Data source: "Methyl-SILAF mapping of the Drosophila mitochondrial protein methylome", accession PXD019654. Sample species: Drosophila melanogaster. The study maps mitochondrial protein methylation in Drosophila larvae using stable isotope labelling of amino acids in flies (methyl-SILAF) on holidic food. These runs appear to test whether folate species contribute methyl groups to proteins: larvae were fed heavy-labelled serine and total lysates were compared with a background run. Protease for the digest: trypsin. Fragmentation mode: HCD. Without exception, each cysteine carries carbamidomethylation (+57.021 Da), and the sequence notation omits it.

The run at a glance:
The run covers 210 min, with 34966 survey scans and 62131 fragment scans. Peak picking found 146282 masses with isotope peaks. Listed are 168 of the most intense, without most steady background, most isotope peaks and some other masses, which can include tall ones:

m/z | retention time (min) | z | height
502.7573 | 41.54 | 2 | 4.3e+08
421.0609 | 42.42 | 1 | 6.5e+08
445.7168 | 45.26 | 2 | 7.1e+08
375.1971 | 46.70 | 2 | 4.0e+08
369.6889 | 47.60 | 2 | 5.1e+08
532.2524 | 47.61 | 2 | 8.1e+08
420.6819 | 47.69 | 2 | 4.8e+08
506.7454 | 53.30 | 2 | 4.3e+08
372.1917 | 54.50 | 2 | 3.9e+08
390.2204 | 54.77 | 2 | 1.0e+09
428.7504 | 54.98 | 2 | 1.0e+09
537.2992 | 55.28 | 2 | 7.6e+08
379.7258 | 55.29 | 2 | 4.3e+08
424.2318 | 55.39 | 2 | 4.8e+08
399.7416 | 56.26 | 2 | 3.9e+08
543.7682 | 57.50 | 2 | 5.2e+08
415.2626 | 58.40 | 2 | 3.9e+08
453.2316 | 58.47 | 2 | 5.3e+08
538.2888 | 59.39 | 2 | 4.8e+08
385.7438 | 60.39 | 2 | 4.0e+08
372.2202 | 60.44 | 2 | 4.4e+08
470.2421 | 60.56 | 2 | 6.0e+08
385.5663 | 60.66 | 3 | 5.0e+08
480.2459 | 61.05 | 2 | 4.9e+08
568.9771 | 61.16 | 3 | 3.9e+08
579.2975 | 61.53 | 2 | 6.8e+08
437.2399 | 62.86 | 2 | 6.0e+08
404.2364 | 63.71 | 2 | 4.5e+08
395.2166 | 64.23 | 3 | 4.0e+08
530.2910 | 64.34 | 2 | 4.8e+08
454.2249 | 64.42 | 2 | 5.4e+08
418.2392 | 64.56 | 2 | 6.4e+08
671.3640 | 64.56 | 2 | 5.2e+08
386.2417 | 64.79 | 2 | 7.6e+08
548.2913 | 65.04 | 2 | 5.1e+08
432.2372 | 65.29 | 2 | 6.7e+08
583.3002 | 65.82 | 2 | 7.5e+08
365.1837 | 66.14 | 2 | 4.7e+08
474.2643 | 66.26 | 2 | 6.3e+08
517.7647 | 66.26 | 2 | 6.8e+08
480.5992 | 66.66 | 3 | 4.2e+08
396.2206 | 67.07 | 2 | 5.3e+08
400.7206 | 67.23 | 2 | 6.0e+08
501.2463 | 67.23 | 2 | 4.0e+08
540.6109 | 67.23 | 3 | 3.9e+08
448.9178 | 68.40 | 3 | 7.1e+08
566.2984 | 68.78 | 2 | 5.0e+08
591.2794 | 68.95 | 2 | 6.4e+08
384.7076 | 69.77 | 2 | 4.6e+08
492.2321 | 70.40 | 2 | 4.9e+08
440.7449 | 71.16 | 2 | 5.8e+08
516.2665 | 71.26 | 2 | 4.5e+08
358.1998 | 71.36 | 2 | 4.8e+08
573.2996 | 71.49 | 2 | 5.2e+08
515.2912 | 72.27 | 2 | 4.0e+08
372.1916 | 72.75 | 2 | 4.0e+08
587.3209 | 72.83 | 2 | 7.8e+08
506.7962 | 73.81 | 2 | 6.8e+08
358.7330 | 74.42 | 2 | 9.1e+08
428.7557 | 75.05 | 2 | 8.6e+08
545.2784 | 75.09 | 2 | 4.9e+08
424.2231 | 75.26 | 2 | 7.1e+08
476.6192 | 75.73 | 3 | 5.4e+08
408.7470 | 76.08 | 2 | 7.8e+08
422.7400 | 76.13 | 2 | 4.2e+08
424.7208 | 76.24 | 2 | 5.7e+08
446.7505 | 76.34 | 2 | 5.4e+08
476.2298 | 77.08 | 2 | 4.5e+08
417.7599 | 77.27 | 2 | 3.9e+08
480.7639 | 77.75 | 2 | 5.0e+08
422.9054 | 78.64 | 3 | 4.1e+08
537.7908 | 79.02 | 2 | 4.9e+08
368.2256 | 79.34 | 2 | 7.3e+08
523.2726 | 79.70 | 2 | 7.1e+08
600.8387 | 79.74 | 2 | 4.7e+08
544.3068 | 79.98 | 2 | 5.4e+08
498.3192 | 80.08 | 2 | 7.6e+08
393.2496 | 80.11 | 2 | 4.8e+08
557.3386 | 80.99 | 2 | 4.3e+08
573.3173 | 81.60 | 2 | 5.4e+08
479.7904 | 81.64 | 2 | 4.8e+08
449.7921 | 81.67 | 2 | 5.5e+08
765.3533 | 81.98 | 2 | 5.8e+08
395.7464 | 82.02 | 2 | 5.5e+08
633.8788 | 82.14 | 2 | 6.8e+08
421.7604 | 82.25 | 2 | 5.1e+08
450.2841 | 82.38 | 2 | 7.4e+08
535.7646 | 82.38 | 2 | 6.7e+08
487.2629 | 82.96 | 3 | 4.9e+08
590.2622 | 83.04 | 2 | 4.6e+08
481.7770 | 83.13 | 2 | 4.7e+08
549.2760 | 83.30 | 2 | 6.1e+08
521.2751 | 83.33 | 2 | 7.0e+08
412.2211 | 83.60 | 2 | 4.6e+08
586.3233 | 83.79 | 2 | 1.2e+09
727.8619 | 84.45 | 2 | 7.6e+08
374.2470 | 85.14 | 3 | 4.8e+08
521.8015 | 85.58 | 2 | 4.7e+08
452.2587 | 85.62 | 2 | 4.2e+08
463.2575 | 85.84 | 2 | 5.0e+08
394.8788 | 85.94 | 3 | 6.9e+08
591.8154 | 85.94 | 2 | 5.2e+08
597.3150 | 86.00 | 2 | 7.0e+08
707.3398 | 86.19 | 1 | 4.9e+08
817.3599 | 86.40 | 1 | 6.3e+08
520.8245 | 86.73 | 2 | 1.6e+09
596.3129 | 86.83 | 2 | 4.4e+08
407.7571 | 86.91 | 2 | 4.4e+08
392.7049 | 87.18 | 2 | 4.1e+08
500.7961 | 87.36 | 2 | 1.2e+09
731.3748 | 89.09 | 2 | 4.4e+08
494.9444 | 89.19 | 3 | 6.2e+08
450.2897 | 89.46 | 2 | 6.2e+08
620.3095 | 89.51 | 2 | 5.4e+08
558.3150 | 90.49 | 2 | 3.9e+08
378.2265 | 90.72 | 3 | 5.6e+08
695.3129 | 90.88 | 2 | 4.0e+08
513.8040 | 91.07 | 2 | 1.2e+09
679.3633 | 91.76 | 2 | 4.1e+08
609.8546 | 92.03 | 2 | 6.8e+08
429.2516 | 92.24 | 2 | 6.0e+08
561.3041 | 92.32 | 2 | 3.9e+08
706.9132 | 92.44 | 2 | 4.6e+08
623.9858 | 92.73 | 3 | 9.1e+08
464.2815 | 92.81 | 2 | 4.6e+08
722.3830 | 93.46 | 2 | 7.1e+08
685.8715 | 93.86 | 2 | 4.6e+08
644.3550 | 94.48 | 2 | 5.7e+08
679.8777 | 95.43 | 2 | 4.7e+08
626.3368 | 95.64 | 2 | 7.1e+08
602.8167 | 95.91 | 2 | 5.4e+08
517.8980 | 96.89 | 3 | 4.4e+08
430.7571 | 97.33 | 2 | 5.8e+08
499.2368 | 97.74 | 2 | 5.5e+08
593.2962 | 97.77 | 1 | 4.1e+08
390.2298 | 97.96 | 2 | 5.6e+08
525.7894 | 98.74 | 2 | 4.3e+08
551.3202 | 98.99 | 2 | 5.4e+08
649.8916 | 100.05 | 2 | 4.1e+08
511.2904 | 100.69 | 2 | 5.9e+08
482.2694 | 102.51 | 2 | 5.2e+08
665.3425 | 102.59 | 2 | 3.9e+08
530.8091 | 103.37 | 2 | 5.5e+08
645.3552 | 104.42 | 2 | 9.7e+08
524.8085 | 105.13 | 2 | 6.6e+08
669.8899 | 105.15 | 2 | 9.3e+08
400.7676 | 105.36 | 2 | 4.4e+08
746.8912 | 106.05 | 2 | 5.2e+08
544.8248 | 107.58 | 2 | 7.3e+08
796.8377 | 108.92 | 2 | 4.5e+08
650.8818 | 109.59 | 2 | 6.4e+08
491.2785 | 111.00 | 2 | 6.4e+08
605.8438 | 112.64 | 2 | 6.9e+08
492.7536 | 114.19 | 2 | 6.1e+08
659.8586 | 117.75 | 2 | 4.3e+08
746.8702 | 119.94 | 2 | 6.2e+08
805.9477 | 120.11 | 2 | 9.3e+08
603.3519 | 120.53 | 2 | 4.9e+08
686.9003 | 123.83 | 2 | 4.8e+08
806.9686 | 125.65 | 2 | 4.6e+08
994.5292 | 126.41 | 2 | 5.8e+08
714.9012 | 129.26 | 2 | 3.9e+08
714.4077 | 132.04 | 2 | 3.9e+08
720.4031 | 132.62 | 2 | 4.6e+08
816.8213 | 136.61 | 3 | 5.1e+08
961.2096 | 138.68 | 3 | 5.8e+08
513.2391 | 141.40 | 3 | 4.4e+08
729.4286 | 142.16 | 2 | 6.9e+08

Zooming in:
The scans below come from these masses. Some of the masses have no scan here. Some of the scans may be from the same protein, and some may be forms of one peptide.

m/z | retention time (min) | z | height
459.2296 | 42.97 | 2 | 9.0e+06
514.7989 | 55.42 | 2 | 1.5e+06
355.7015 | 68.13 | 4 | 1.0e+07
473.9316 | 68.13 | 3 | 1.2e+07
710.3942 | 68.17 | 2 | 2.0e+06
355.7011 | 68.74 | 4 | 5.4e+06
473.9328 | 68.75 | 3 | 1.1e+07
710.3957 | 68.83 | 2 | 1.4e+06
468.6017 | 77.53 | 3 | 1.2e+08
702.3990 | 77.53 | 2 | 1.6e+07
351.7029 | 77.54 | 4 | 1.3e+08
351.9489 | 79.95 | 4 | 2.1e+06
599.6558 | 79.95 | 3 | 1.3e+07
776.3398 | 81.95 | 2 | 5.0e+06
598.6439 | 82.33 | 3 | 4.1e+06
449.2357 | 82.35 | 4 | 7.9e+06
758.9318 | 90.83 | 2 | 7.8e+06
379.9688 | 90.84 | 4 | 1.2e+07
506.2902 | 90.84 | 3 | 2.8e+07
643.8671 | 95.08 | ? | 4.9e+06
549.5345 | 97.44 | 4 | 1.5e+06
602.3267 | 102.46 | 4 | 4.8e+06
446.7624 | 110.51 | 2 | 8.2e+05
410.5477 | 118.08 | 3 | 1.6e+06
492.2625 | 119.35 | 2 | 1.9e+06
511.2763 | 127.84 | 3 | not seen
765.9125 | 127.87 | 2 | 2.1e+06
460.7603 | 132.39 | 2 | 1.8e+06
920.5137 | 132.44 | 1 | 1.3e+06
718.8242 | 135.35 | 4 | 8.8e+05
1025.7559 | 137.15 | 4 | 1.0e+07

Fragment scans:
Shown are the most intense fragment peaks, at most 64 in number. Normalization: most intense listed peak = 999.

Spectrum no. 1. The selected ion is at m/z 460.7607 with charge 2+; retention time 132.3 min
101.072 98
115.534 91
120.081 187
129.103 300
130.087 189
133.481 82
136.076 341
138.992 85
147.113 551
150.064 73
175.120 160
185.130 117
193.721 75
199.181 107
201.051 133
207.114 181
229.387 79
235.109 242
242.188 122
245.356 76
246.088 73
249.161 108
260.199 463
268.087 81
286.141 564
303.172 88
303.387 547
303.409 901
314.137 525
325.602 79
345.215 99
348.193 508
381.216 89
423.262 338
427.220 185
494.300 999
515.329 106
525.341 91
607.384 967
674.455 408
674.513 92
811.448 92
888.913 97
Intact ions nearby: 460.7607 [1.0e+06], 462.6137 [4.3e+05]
Assignments: 147.113 (y1 +K) | 260.199 (y2 +L) | 423.262 (y3 +Y) | 494.300 (y4 +A) | 607.384 (y5 +I) | 201.051 (b2 +(+27.99)-GD) | 314.137 (b3 +L) | 427.220 (b4 +I) | 129.103 (y1-H2O) | 130.087 (y1-NH3) | 242.188 (y2-H2O) | 286.141 (a3) | 185.130 (int(IA)) | 207.114 (int(AY-CO)) | 235.109 (int(AY)) | 348.193 (int(IAY)) | 136.076 (immonium Y)
Putative IDs:
1) (+27.99)-GDLIAYLK 0.90
From: Cytochrome c-2 (Cyt-c-p, P84029)

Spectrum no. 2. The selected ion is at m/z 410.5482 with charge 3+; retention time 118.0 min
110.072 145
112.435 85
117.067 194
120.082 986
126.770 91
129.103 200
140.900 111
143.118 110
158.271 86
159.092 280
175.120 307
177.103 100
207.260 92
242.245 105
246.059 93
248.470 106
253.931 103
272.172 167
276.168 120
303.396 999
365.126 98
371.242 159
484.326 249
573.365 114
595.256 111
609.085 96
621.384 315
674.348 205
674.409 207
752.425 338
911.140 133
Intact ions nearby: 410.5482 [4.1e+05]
Assignments: 175.120 (y1 +R) | 272.172 (y2 +P) | 371.242 (y3 +V) | 484.326 (y4 +L) | 621.384 (y5 +H) | 752.425 (y6 +M) | 117.067 (a2) | 110.072 (immonium H) | 120.082 (immonium F) | 159.092 (immonium W)
Putative IDs:
1) SGFWMHLVPR 0.99
From: Cytochrome P450 9b2 (Cyp9b2, Q9V4I1)

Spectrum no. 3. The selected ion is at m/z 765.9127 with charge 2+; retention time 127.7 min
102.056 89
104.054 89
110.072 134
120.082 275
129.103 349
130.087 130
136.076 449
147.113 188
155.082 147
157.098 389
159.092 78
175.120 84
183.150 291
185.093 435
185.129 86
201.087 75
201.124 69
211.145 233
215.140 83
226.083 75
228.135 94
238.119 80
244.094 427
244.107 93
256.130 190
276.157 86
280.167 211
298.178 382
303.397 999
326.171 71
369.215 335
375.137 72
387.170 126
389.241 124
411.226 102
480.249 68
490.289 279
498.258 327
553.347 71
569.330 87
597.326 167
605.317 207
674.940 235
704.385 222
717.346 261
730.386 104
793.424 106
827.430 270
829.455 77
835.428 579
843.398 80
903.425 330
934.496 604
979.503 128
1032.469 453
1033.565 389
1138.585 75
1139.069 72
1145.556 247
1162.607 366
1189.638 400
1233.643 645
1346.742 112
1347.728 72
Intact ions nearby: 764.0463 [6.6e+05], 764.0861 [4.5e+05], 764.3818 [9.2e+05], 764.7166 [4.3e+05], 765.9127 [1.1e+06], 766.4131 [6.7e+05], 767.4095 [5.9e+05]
Assignments: 147.113 (y1 +K) | 276.157 (y2 +E) | 389.241 (y3 +L) | 490.289 (y4 +T) | 605.317 (y5 +D) | 704.385 (y6 +V) | 835.428 (y7 +M) | 934.496 (y8 +V) | 1033.565 (y9 +V) | 1162.607 (y10 +E) | 1233.643 (y11 +A) | 185.093 (b2 +SP) | 298.178 (b3 +I) | 369.215 (b4 +A) | 498.258 (b5 +E) | 597.326 (b6 +V) | 827.430 (b8 +VM) | 129.103 (y1-H2O) | 130.087 (y1-NH3) | 280.167 (b3-H2O) | 480.249 (b5-H2O) | 157.098 (a2) | 569.330 (a6) | 183.150 (int(PI-CO)) | 185.129 (int(IA)) | 201.087 (int(AE)) | 211.145 (int(PI)) | 215.140 (int(TL)) | 411.226 (int(PIAE)) | 102.056 (immonium E) | 104.054 (immonium M)
Putative IDs:
1) SPIAEVVMVDTLEK 0.99
From: Low molecular weight phosphotyrosine protein phosphatase 1 (primo-1, P82890)

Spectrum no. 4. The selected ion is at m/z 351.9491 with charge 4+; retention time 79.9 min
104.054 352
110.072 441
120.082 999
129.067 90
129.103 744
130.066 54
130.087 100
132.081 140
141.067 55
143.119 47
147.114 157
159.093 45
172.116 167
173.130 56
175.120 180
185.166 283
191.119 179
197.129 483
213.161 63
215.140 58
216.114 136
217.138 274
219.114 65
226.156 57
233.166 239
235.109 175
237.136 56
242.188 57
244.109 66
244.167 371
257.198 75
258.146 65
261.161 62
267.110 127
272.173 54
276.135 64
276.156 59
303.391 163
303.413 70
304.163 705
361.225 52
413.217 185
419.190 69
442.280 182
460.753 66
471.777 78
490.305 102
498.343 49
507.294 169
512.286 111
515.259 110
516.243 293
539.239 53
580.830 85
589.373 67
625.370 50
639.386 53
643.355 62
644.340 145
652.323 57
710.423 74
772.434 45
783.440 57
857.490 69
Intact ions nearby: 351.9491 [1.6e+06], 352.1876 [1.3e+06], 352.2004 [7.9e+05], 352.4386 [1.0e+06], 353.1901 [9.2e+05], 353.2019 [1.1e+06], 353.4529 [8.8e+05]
Assignments: 175.120 (y1 +R) | 304.163 (y2 +E) | 419.190 (y3 +N(+0.98)) | 516.243 (y4 +P) | 644.340 (y5 +K) | 772.434 (y6 +K) | 471.777 (y8 2+ +GL) | 507.294 (y9 2+ +A) | 580.830 (y10 2+ +F) | 217.138 (a2) | 276.135 (int(FAG)) | 104.054 (immonium M) | 120.082 (immonium F)
Putative IDs:
1) MIFAGLKKPN(+0.98)ER 0.99
From: Cytochrome c-2 (Cyt-c-p, P84029)

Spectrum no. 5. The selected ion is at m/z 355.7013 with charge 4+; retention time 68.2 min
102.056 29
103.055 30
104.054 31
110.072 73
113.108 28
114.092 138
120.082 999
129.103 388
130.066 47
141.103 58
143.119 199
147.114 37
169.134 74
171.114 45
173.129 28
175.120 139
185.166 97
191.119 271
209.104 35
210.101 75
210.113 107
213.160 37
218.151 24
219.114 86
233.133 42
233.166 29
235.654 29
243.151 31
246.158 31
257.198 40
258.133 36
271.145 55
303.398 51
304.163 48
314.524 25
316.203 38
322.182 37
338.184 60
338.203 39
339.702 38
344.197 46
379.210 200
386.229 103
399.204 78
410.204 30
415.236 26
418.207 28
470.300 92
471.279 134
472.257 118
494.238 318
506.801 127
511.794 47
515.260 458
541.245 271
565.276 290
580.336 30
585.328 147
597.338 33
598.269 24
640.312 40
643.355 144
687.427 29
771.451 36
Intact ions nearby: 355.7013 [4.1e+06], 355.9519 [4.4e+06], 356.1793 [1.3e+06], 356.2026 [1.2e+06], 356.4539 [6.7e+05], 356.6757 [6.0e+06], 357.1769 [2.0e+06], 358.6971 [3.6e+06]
Assignments: 175.120 (y1 +R) | 304.163 (y2 +E) | 418.207 (y3 +N) | 515.260 (y4 +P) | 258.133 (y4 2+) | 643.355 (y5 +K) | 322.182 (y5 2+) | 771.451 (y6 +K) | 386.229 (y6 2+) | 471.279 (y8 2+ +GL) | 314.524 (y8 3+) | 506.801 (y9 2+ +A) | 338.203 (y9 3+) | 580.336 (y10 2+ +F) | 344.197 (b3-CH4SO) | 415.236 (b4-CH4SO) | 472.257 (b5-CH4SO) | 233.133 (a2) | 339.702 (precursor-CH4SO 4+) | 102.056 (immonium E) | 104.054 (immonium M) | 120.082 (immonium F)
Putative IDs:
1) M(+15.99)IFAGLKKPNER 0.99
From: Cytochrome c-2 (Cyt-c-p, P84029)

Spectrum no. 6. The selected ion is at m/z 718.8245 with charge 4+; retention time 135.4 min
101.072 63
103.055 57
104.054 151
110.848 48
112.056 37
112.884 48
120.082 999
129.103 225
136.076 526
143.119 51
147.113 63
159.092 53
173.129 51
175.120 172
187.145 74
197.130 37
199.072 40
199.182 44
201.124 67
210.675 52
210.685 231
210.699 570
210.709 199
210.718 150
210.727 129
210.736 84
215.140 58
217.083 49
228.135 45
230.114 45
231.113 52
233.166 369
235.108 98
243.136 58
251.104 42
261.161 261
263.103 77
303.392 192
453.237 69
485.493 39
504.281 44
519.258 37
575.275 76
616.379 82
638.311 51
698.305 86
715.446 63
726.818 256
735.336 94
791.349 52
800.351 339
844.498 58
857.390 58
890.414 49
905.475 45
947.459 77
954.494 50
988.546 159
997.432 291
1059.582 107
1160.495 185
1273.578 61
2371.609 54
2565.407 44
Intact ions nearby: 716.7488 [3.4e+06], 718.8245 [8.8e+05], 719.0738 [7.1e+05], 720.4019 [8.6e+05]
Assignments: 175.120 (y1 +R) | 905.475 (y7) | 453.237 (y7 2+) | 575.275 (y9 2+ +ED) | 698.305 (y11 2+ +MD) | 726.818 (y12 2+ +G) | 800.351 (y13 2+ +F) | 519.258 (b4) | 735.336 (b6 +SE) | 997.432 (b8 +FD) | 1160.495 (b9 +Y) | 1273.578 (b10 +I) | 791.349 (y13-H2O 2+) | 199.072 (int(SE-H2O)) | 215.140 (int(EL-CO)) | 217.083 (int(SE)) | 233.166 (int(IF-CO)) | 235.108 (int(FS)) | 243.136 (int(EL)) | 261.161 (int(IF)) | 263.103 (int(DF)) | 101.072 (immonium Q) | 104.054 (immonium M) | 120.082 (immonium F) | 136.076 (immonium Y)
Putative IDs:
1) KQDFSEFDYIFGMDEDNMSELRR 0.90
From: Low molecular weight phosphotyrosine protein phosphatase 1 (primo-1, P82890)

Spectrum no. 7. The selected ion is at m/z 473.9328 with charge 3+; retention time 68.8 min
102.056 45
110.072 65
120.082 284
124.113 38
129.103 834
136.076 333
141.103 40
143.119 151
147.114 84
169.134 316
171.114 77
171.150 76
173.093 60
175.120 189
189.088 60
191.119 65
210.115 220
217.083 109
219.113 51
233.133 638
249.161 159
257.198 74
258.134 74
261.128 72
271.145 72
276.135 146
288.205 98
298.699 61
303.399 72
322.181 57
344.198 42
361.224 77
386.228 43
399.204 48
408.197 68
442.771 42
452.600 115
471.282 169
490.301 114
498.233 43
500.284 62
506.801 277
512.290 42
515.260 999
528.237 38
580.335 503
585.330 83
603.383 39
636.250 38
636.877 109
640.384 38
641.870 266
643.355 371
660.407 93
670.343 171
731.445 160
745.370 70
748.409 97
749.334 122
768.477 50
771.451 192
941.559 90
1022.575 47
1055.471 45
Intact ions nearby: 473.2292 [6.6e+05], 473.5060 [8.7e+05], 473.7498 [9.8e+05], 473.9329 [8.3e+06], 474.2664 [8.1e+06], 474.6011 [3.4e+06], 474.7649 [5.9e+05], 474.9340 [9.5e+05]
Same neutral mass as scan 5, in a different charge state. The peaks in common include that scan's y4 2+, y5, y5 2+, y6, y6 2+, y8 2+, y9 2+ and y10 2+.
Assignments: 175.120 (y1 +R) | 515.260 (y4 +PNE) | 258.134 (y4 2+) | 643.355 (y5 +K) | 322.181 (y5 2+) | 771.451 (y6 +K) | 386.228 (y6 2+) | 442.771 (y7 2+ +L) | 941.559 (y8 +G) | 471.282 (y8 2+) | 506.801 (y9 2+ +A) | 580.335 (y10 2+ +F) | 636.877 (y11 2+ +I) | 261.128 (b2 +M(+15.99)I) | 408.197 (b3 +F) | 498.233 (y4-NH3) | 344.198 (b3-CH4SO) | 233.133 (a2) | 452.600 (precursor-CH4SO 3+) | 143.119 (int(GL-CO)) | 171.114 (int(GL)) | 191.119 (int(FA-CO)) | 219.113 (int(FA)) | 257.198 (int(KK)) | 276.135 (int(FAG)) | 102.056 (immonium E) | 120.082 (immonium F)
Putative IDs:
1) M(+15.99)IFAGLKKPNER 0.99
From: Cytochrome c-2 (Cyt-c-p, P84029)

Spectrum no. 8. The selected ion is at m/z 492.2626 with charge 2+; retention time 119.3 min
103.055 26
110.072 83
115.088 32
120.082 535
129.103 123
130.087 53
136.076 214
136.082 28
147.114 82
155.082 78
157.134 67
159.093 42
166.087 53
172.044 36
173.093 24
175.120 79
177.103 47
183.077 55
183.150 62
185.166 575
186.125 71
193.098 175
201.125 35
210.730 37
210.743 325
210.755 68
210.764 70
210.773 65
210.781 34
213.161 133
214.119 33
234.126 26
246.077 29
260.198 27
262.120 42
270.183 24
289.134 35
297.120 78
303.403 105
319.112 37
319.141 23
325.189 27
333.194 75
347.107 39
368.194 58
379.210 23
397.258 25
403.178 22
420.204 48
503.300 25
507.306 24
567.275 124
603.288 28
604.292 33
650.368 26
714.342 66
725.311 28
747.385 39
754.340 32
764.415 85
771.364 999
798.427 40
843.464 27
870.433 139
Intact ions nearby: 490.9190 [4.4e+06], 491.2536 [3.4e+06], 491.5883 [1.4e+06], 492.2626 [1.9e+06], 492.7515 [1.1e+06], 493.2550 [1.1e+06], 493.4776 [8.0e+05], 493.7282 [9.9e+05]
Assignments: 175.120 (y1 +R) | 420.204 (y3 +NM) | 567.275 (y4 +F) | 714.342 (y5 +F) | 771.364 (y6 +G) | 870.433 (y7 +V) | 213.161 (b2 +LV) | 270.183 (b3 +G) | 289.134 (y2-NH3) | 403.178 (y3-NH3) | 754.340 (y6-NH3) | 185.166 (a2) | 234.126 (int(FN-CO)) | 262.120 (int(FN)) | 120.082 (immonium F)
Putative IDs:
1) LVGFFNMR 0.99
From: Cytochrome P450 9b2 (Cyp9b2, Q9V4I1)

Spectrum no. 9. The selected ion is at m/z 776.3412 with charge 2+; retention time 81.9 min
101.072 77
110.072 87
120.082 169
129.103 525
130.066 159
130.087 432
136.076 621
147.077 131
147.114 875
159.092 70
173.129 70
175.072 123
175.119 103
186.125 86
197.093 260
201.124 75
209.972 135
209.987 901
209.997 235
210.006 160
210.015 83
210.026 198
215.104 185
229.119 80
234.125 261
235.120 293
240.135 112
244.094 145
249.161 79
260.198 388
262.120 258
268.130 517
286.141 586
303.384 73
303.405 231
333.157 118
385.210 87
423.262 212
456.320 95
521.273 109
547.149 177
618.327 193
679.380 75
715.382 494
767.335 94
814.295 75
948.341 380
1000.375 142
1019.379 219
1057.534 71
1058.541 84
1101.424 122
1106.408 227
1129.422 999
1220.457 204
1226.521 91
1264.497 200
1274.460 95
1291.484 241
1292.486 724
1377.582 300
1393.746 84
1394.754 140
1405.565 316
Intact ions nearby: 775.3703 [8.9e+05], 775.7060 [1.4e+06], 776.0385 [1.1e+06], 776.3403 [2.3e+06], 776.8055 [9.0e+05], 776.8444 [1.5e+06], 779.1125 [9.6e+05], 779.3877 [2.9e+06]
Assignments: -
Putative IDs: not identified

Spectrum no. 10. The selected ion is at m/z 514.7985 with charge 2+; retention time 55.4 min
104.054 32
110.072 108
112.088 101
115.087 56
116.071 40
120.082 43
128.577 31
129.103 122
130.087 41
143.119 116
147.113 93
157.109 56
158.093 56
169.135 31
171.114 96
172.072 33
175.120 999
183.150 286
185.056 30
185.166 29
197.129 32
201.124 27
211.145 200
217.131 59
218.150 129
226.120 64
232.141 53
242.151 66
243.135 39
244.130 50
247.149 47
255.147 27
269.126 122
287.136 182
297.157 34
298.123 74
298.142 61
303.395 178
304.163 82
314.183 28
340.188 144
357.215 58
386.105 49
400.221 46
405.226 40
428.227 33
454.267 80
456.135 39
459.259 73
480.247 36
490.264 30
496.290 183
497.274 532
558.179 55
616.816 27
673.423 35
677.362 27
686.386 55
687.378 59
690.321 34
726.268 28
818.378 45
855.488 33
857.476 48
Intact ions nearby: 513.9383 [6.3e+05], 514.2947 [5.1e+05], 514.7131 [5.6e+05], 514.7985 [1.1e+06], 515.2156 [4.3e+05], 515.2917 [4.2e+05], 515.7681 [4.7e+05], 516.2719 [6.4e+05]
Assignments: 147.113 (y1 +K) | 459.259 (y4 +PTN) | 857.476 (y8) | 171.114 (b2 +AV) | 242.151 (b3 +A) | 129.103 (y1-H2O) | 130.087 (y1-NH3) | 244.130 (y2-NH3) | 143.119 (a2)
Putative IDs:
1) AVAVVEPTNK isolated at M+1 0.80
2) other 0.20
From: Holocarboxylase synthetase, isoform C (Hcs, A0A0B4LGM5), if the peptide is right

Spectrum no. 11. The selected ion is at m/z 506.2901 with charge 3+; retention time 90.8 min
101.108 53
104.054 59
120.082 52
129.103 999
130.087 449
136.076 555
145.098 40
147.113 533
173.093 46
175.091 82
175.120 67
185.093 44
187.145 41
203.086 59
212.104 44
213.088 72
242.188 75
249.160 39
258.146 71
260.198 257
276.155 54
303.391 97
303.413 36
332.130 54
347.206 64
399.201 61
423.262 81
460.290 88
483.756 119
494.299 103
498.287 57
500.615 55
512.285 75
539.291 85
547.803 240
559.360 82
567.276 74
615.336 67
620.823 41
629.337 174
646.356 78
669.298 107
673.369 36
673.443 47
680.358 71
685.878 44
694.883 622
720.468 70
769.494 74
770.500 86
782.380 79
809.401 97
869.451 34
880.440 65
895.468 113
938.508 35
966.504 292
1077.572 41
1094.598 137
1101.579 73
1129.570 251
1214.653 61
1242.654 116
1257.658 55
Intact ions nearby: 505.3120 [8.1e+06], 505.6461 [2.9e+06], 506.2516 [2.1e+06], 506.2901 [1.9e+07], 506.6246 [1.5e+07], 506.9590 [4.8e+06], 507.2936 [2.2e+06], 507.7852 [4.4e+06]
Compared with scan 1, this peptide measures about 596.34 Da heavier. Recurring here: scan 1's y1, y2, y3 and y4.
Assignments: 147.113 (y1 +K) | 260.198 (y2 +L) | 423.262 (y3 +Y) | 494.299 (y4 +A) | 720.468 (y6 +LI) | 646.356 (y11 2+) | 694.883 (y12 2+ +P) | 399.201 (b7 2+) | 512.285 (b9 2+ +LI) | 1094.598 (b10 +A) | 547.803 (b10 2+) | 1257.658 (b11 +Y) | 629.337 (b11 2+) | 685.878 (b12 2+ +L) | 129.103 (y1-H2O) | 130.087 (y1-NH3) | 242.188 (y2-H2O) | 1077.572 (b10-NH3) | 539.291 (b10-NH3 2+) | 620.823 (b11-NH3 2+) | 101.108 (a1) | 500.615 (precursor-NH3 3+) | 212.104 (int(PN)) | 669.298 (int(PNERGD)) | 136.076 (immonium Y)
Putative IDs:
1) KPNERGDLIAYLK 0.99
From: Cytochrome c-2 (Cyt-c-p, P84029)
Probably mixed in: MAEIMFNR/2 at m/z 506.24, with 175.120 (y1) | 203.086 (b2) | 332.130 (b3) | 567.276 (y4) | 680.358 (y5) | 809.401 (y6) | 880.440 (y7)

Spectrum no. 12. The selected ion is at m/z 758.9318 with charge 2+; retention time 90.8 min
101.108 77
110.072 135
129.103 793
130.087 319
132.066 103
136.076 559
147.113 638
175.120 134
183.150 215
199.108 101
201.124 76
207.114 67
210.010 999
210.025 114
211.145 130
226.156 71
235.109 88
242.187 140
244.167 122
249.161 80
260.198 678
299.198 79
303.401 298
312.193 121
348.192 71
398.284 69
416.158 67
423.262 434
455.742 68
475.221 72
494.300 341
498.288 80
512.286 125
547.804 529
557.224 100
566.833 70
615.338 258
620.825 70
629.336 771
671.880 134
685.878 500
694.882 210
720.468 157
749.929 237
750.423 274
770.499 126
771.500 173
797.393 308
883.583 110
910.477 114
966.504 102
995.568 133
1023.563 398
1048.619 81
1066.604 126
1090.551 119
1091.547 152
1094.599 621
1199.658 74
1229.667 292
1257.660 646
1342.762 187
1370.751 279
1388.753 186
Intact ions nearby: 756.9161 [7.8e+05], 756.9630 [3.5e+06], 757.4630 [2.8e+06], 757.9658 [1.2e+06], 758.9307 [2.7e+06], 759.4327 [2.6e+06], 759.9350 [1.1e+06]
Same neutral mass as scan 11, in a different charge state and at about the same time. Shared peaks include that scan's b11 2+, b12 2+, y1, y2, y3, y4, y6 and y12 2+.
Assignments: 147.113 (y1 +K) | 260.198 (y2 +L) | 423.262 (y3 +Y) | 494.300 (y4 +A) | 720.468 (y6 +LI) | 1048.619 (y9 +RGD) | 1388.753 (y12 +PNE) | 694.882 (y12 2+) | 226.156 (b2 +KP) | 797.393 (b7) | 910.477 (b8 +L) | 455.742 (b8 2+) | 1023.563 (b9 +I) | 512.286 (b9 2+) | 1094.599 (b10 +A) | 547.804 (b10 2+) | 1257.660 (b11 +Y) | 629.336 (b11 2+) | 1370.751 (b12 +L) | 685.878 (b12 2+) | 129.103 (y1-H2O) | 130.087 (y1-NH3) | 242.187 (y2-H2O) | 620.825 (b11-NH3 2+) | 101.108 (a1) | 995.568 (a9) | 1066.604 (a10) | 1229.667 (a11) | 1342.762 (a12) | 749.929 (precursor-H2O 2+) | 750.423 (precursor-NH3 2+) | 207.114 (int(AY-CO)) | 235.109 (int(AY)) | 348.192 (int(IAY)) | 136.076 (immonium Y)
Putative IDs:
1) KPNERGDLIAYLK 0.99
From: Cytochrome c-2 (Cyt-c-p, P84029)

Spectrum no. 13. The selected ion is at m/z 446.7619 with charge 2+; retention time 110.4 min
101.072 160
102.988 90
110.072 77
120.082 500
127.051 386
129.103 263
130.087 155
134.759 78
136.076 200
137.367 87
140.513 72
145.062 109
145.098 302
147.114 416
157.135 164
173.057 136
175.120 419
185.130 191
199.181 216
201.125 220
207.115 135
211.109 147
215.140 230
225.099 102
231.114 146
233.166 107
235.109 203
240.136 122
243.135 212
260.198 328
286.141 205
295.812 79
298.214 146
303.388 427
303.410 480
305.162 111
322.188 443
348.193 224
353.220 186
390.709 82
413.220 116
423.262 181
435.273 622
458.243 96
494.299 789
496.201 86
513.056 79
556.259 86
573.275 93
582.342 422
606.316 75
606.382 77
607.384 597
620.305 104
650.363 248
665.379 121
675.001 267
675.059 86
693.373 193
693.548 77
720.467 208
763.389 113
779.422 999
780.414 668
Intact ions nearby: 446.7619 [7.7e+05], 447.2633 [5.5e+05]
Compared with scan 1, the neutral mass is about 28.00 Da lighter. The peaks in common include scan 1's y1, y2, y3, y4 and y5. Moved by the same mass: scan 1's b2 to 173.057, b3 to 286.141.
Assignments: 147.114 (y1 +K) | 260.198 (y2 +L) | 423.262 (y3 +Y) | 494.299 (y4 +A) | 607.384 (y5 +I) | 720.467 (y6 +L) | 173.057 (b2 +GD) | 286.141 (b3 +L) | 129.103 (y1-H2O) | 130.087 (y1-NH3) | 145.062 (a2) | 298.214 (int(LIA)) | 348.193 (int(IAY)) | 136.076 (immonium Y)
Putative IDs:
1) GDLIAYLK 0.99
From: Cytochrome c-2 (Cyt-c-p, P84029)

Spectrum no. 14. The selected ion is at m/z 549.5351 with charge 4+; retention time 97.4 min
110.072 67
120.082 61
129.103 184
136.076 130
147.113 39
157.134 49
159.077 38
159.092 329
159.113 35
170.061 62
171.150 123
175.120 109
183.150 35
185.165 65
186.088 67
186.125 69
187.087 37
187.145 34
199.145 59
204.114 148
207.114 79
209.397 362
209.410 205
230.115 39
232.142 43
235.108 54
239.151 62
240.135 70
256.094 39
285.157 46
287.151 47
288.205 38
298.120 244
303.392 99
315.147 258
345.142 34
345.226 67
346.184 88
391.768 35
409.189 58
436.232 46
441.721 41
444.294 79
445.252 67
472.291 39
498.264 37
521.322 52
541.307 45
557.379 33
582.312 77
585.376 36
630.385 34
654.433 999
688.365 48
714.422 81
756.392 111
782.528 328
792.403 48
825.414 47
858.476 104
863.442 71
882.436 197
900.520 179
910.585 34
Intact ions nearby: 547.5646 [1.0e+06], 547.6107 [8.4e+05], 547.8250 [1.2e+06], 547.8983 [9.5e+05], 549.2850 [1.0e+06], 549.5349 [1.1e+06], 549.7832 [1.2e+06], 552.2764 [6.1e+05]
Assignments: 175.120 (y1 +R) | 346.184 (y3 +GN) | 445.252 (y4 +V) | 582.312 (y5 +H) | 825.414 (y7 +GW) | 882.436 (y8 +G) | 441.721 (y8 2+) | 498.264 (y9 2+ +I) | 186.088 (b2 +AN) | 285.157 (b3 +V) | 756.392 (b7) | 110.072 (immonium H) | 159.092 (immonium W)
Putative IDs:
1) ANVKDVEVDSAAIGGWHVGNR isolated at M+1 0.99
From: Low molecular weight phosphotyrosine protein phosphatase 1 (primo-1, P82890)

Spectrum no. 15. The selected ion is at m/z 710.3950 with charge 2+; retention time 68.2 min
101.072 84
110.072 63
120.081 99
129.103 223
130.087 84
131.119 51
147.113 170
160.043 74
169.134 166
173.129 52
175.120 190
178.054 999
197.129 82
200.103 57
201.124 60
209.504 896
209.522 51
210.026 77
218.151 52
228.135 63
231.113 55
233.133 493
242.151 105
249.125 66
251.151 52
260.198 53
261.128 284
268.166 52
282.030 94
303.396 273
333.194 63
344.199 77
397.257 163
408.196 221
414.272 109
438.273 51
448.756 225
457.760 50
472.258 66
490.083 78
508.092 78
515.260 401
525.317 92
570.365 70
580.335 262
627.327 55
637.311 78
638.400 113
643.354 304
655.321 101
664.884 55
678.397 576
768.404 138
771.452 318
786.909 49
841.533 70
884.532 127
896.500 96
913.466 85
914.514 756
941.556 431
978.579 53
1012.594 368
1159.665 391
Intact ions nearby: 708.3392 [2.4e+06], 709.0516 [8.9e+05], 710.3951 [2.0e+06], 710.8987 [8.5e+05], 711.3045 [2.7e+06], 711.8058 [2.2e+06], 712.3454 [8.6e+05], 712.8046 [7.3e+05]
The same neutral mass as scan 5, in a different charge state and at about the same time. Recurring here: scan 5's y1, y4, y5, y6 and y10 2+.
Assignments: 175.120 (y1 +R) | 515.260 (y4 +PNE) | 643.354 (y5 +K) | 771.452 (y6 +K) | 884.532 (y7 +L) | 941.556 (y8 +G) | 1012.594 (y9 +A) | 1159.665 (y10 +F) | 580.335 (y10 2+) | 261.128 (b2 +M(+15.99)I) | 408.196 (b3 +F) | 197.129 (b2-CH4SO) | 344.199 (b3-CH4SO) | 472.258 (b5-CH4SO) | 841.533 (b8-CH4SO) | 233.133 (a2) | 678.397 (precursor-CH4SO 2+) | 242.151 (int(AGL)) | 120.081 (immonium F)
Putative IDs:
1) M(+15.99)IFAGLKKPNER 0.99
From: Cytochrome c-2 (Cyt-c-p, P84029)

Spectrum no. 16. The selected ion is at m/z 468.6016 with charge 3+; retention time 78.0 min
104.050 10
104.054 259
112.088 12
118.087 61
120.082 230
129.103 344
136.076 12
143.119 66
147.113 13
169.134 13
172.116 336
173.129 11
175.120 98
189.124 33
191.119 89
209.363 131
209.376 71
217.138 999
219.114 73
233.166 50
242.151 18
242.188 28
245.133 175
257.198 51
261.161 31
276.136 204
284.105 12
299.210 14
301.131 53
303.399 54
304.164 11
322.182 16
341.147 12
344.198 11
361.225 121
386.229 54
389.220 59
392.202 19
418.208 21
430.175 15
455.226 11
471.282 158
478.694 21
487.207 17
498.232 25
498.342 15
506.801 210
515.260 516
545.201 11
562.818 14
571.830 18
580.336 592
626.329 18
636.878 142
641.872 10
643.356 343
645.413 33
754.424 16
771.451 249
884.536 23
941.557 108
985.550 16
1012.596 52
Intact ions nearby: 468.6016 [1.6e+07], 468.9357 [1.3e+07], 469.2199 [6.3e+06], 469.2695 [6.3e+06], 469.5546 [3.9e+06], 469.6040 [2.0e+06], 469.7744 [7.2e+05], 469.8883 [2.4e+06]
Against scan 4, the neutral mass is about 0.98 Da lighter. Recurring here: scan 4's y1 and y2. Moved by the same mass, divided by the ion's charge: scan 4's y3 to 418.208, y4 to 515.260, y5 to 643.356, y6 to 771.451, y8 2+ to 471.282.
Assignments: 175.120 (y1 +R) | 304.164 (y2 +E) | 418.208 (y3 +N) | 515.260 (y4 +P) | 643.356 (y5 +K) | 322.182 (y5 2+) | 771.451 (y6 +K) | 386.229 (y6 2+) | 884.536 (y7 +L) | 941.557 (y8 +G) | 471.282 (y8 2+) | 1012.596 (y9 +A) | 506.801 (y9 2+) | 580.336 (y10 2+ +F) | 636.878 (y11 2+ +I) | 245.133 (b2 +MI) | 392.202 (b3 +F) | 498.232 (y4-NH3) | 626.329 (y5-NH3) | 754.424 (y6-NH3) | 217.138 (a2) | 191.119 (int(FA-CO)) | 219.114 (int(FA)) | 233.166 (int(IF-CO)) | 242.151 (int(AGL)) | 242.188 (int(LK)) | 257.198 (int(KK)) | 261.161 (int(IF)) | 276.136 (int(FAG)) | 299.210 (int(GLK)) | 341.147 (int(PNE)) | 389.220 (int(IFAG)) | 104.054 (immonium M) | 112.088 (immonium R-NH3) | 120.082 (immonium F)
Putative IDs:
1) MIFAGLKKPNER 0.99
From: Cytochrome c-2 (Cyt-c-p, P84029)

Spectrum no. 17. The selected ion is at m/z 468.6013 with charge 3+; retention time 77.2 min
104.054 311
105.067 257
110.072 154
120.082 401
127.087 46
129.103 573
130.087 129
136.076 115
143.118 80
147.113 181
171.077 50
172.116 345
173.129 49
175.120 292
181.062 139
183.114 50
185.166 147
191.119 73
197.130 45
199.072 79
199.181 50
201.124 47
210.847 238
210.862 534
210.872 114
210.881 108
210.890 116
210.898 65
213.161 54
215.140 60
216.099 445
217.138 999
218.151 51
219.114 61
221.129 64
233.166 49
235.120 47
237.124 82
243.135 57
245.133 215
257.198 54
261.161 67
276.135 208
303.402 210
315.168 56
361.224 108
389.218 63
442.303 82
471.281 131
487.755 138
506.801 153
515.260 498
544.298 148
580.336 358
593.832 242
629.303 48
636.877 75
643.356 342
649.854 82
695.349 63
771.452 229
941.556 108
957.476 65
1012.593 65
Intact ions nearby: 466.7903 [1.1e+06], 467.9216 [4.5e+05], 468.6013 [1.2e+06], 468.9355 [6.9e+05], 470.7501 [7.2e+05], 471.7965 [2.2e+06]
Same precursor as scan 16. Shared peaks include that scan's y5, y6, y8, y8 2+, y9, y9 2+, y10 2+ and y11 2+.
Assignments: 175.120 (y1 +R) | 515.260 (y4 +PNE) | 643.356 (y5 +K) | 771.452 (y6 +K) | 941.556 (y8 +GL) | 471.281 (y8 2+) | 1012.593 (y9 +A) | 506.801 (y9 2+) | 580.336 (y10 2+ +F) | 636.877 (y11 2+ +I) | 245.133 (b2 +MI) | 217.138 (a2) | 276.135 (int(FAG)) | 389.218 (int(IFAG)) | 104.054 (immonium M) | 120.082 (immonium F)
Putative IDs:
1) MIFAGLKKPNER 0.99
From: Cytochrome c-2 (Cyt-c-p, P84029)

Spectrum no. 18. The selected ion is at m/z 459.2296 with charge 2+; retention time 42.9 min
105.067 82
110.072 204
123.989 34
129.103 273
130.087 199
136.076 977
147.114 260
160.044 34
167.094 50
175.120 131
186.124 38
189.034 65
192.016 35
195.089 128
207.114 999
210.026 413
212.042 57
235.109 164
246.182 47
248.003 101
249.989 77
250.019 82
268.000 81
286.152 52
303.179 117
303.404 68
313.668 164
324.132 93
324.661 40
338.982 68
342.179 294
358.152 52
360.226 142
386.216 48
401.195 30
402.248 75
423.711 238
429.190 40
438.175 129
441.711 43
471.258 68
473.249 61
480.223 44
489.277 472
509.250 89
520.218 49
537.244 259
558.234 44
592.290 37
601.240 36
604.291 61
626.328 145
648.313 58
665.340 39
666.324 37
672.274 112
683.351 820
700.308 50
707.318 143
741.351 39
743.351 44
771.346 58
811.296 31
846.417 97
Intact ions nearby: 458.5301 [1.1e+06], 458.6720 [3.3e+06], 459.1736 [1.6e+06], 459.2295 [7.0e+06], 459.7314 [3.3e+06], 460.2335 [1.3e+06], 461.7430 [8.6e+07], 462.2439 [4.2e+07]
Assignments: 147.114 (y1 +K) | 246.182 (y2 +V) | 846.417 (y8) | 423.711 (y8 2+) | 438.175 (b5) | 672.274 (b7 +SF) | 771.346 (b8 +V) | 129.103 (y1-H2O) | 130.087 (y1-NH3) | 743.351 (a8) | 110.072 (immonium H)
Putative IDs:
1) ADGGHSFVK 0.45
2) other 0.55
From: Diacylglycerol kinase (Dmel\CG31140, A0A0B4KHZ4), if the peptide is right

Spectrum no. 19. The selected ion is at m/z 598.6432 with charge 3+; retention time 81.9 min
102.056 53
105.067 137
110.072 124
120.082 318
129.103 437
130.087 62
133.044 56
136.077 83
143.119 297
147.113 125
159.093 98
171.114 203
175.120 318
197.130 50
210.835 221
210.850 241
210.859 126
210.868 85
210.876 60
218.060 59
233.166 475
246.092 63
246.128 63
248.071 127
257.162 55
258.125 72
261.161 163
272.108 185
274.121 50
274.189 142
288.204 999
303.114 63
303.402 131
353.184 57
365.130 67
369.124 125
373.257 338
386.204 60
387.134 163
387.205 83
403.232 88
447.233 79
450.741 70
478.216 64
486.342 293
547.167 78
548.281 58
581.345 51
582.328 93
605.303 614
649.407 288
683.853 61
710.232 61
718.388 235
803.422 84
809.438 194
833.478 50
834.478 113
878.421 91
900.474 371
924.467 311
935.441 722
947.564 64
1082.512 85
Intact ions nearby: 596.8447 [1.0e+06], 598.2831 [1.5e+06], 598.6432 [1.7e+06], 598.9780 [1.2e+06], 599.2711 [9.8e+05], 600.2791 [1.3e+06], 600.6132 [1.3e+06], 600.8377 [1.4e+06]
Assignments: 175.120 (y1 +R) | 803.422 (y7) | 900.474 (y8 +P) | 450.741 (y8 2+) | 683.853 (y12 2+) | 171.114 (b2 +AV) | 143.119 (a2) | 102.056 (immonium E) | 110.072 (immonium H) | 159.093 (immonium W)
Putative IDs:
1) AVAWLESHPPAPEHPR 0.90
From: Larval cuticle protein 1 (Lcp1, P02839) (or a close relative)

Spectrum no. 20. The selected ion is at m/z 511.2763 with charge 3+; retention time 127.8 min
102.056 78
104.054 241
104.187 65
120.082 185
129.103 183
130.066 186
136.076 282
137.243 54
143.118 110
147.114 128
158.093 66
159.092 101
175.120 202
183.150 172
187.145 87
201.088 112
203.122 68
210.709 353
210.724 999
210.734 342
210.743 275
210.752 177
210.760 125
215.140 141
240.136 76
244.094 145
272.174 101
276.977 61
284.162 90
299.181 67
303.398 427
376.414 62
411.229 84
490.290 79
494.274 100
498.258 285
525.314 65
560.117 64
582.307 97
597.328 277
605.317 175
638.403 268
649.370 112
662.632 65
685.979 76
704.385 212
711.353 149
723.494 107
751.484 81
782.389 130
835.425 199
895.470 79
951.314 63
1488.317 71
Assignments: 147.114 (y1 +K) | 490.290 (y4 +TLE) | 605.317 (y5 +D) | 704.385 (y6 +V) | 835.425 (y7 +M) | 498.258 (b5) | 597.328 (b6 +V) | 129.103 (y1-H2O) | 102.056 (immonium E) | 104.054 (immonium M)
Putative IDs:
1) SPIAEVVMVDTLEK isolated at M+1 0.99
From: Low molecular weight phosphotyrosine protein phosphatase 1 (primo-1, P82890)

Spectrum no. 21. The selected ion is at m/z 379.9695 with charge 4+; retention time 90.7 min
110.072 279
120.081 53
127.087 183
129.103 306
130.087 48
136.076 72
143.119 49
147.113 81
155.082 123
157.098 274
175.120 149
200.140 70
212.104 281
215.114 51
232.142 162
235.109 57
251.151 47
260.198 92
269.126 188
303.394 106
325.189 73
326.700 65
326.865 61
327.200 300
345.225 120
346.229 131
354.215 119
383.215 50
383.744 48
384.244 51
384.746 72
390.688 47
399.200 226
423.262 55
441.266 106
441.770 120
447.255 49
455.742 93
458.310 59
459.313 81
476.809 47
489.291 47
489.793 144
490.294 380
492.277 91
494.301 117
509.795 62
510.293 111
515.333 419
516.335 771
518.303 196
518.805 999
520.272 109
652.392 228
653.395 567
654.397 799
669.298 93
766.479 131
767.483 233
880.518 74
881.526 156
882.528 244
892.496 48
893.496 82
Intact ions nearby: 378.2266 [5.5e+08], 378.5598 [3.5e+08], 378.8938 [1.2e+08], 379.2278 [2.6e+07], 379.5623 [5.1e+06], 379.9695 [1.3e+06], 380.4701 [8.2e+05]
Same neutral mass as scan 12, in a different charge state and at about the same time. The peaks in common include scan 12's b8 2+, y1, y2, y3 and y4.
Assignments: 147.113 (y1 +K) | 260.198 (y2 +L) | 423.262 (y3 +Y) | 494.301 (y4 +A) | 399.200 (b7 2+) | 455.742 (b8 2+ +L) | 129.103 (y1-H2O) | 130.087 (y1-NH3) | 390.688 (b7-NH3 2+) | 136.076 (immonium Y)
Putative IDs:
1) KPNERGDLIAYLK 0.90
From: Cytochrome c-2 (Cyt-c-p, P84029)

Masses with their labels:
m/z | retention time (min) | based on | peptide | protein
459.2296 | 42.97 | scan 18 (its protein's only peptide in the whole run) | ADGGHSFVK (only a guess) | Diacylglycerol kinase (A0A0B4KHZ4), if the peptide is right (rests on one peptide)
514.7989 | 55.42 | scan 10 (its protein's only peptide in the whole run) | AVAVVEPTNK isolated at M+1 (uncertain) | Hcs, if the peptide is right (rests on one peptide)
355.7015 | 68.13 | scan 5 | M(+15.99)IFAGLKKPNER | Cyt-c-p
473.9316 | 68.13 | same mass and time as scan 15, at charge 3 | M(+15.99)IFAGLKKPNER | Cyt-c-p
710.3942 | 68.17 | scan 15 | M(+15.99)IFAGLKKPNER | Cyt-c-p
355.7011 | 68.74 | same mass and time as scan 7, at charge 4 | M(+15.99)IFAGLKKPNER | Cyt-c-p
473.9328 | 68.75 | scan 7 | M(+15.99)IFAGLKKPNER | Cyt-c-p
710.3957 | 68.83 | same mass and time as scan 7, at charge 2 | M(+15.99)IFAGLKKPNER | Cyt-c-p
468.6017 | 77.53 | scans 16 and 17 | MIFAGLKKPNER | Cyt-c-p
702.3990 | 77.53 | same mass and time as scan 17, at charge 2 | MIFAGLKKPNER | Cyt-c-p
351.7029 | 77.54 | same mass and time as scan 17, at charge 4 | MIFAGLKKPNER | Cyt-c-p
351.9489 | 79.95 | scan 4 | MIFAGLKKPN(+0.98)ER | Cyt-c-p
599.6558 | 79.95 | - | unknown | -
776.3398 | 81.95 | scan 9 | unknown | -
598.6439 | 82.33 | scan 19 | AVAWLESHPPAPEHPR | Lcp1 (or a close relative)
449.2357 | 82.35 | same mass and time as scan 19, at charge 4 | AVAWLESHPPAPEHPR | Lcp1 (or a close relative)
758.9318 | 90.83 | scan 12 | KPNERGDLIAYLK | Cyt-c-p
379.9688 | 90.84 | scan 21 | KPNERGDLIAYLK | Cyt-c-p
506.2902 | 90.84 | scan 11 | KPNERGDLIAYLK | Cyt-c-p
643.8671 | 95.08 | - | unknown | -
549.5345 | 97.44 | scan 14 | ANVKDVEVDSAAIGGWHVGNR isolated at M+1 | primo-1
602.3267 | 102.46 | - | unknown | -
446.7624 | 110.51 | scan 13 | GDLIAYLK | Cyt-c-p
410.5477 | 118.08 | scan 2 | SGFWMHLVPR | Cyp9b2
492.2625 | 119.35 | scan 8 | LVGFFNMR | Cyp9b2
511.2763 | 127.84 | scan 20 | SPIAEVVMVDTLEK isolated at M+1 | primo-1
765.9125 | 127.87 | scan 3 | SPIAEVVMVDTLEK | primo-1
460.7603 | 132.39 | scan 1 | (+27.99)-GDLIAYLK | Cyt-c-p
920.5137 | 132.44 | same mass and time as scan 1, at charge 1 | (+27.99)-GDLIAYLK | Cyt-c-p
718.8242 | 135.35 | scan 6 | KQDFSEFDYIFGMDEDNMSELRR | primo-1
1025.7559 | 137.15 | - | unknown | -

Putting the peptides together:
- Scans 1, 4, 5, 7, 11, 12, 13, 15, 16, 17 and 21: 3 peptides of Cytochrome c-2 (Cyt-c-p, P84029). These scans cover residues 85-104 of its 108 residues.
- Scans 2 and 8: 2 peptides of Cytochrome P450 9b2 (Cyp9b2, Q9V4I1). These scans cover residues 71-78 and 495-504 of its 505 residues.
- Scans 3, 6, 14 and 20: 3 peptides of Low molecular weight phosphotyrosine protein phosphatase 1 (primo-1, P82890). These scans cover residues 16-50 and 75-97 of its 155 residues.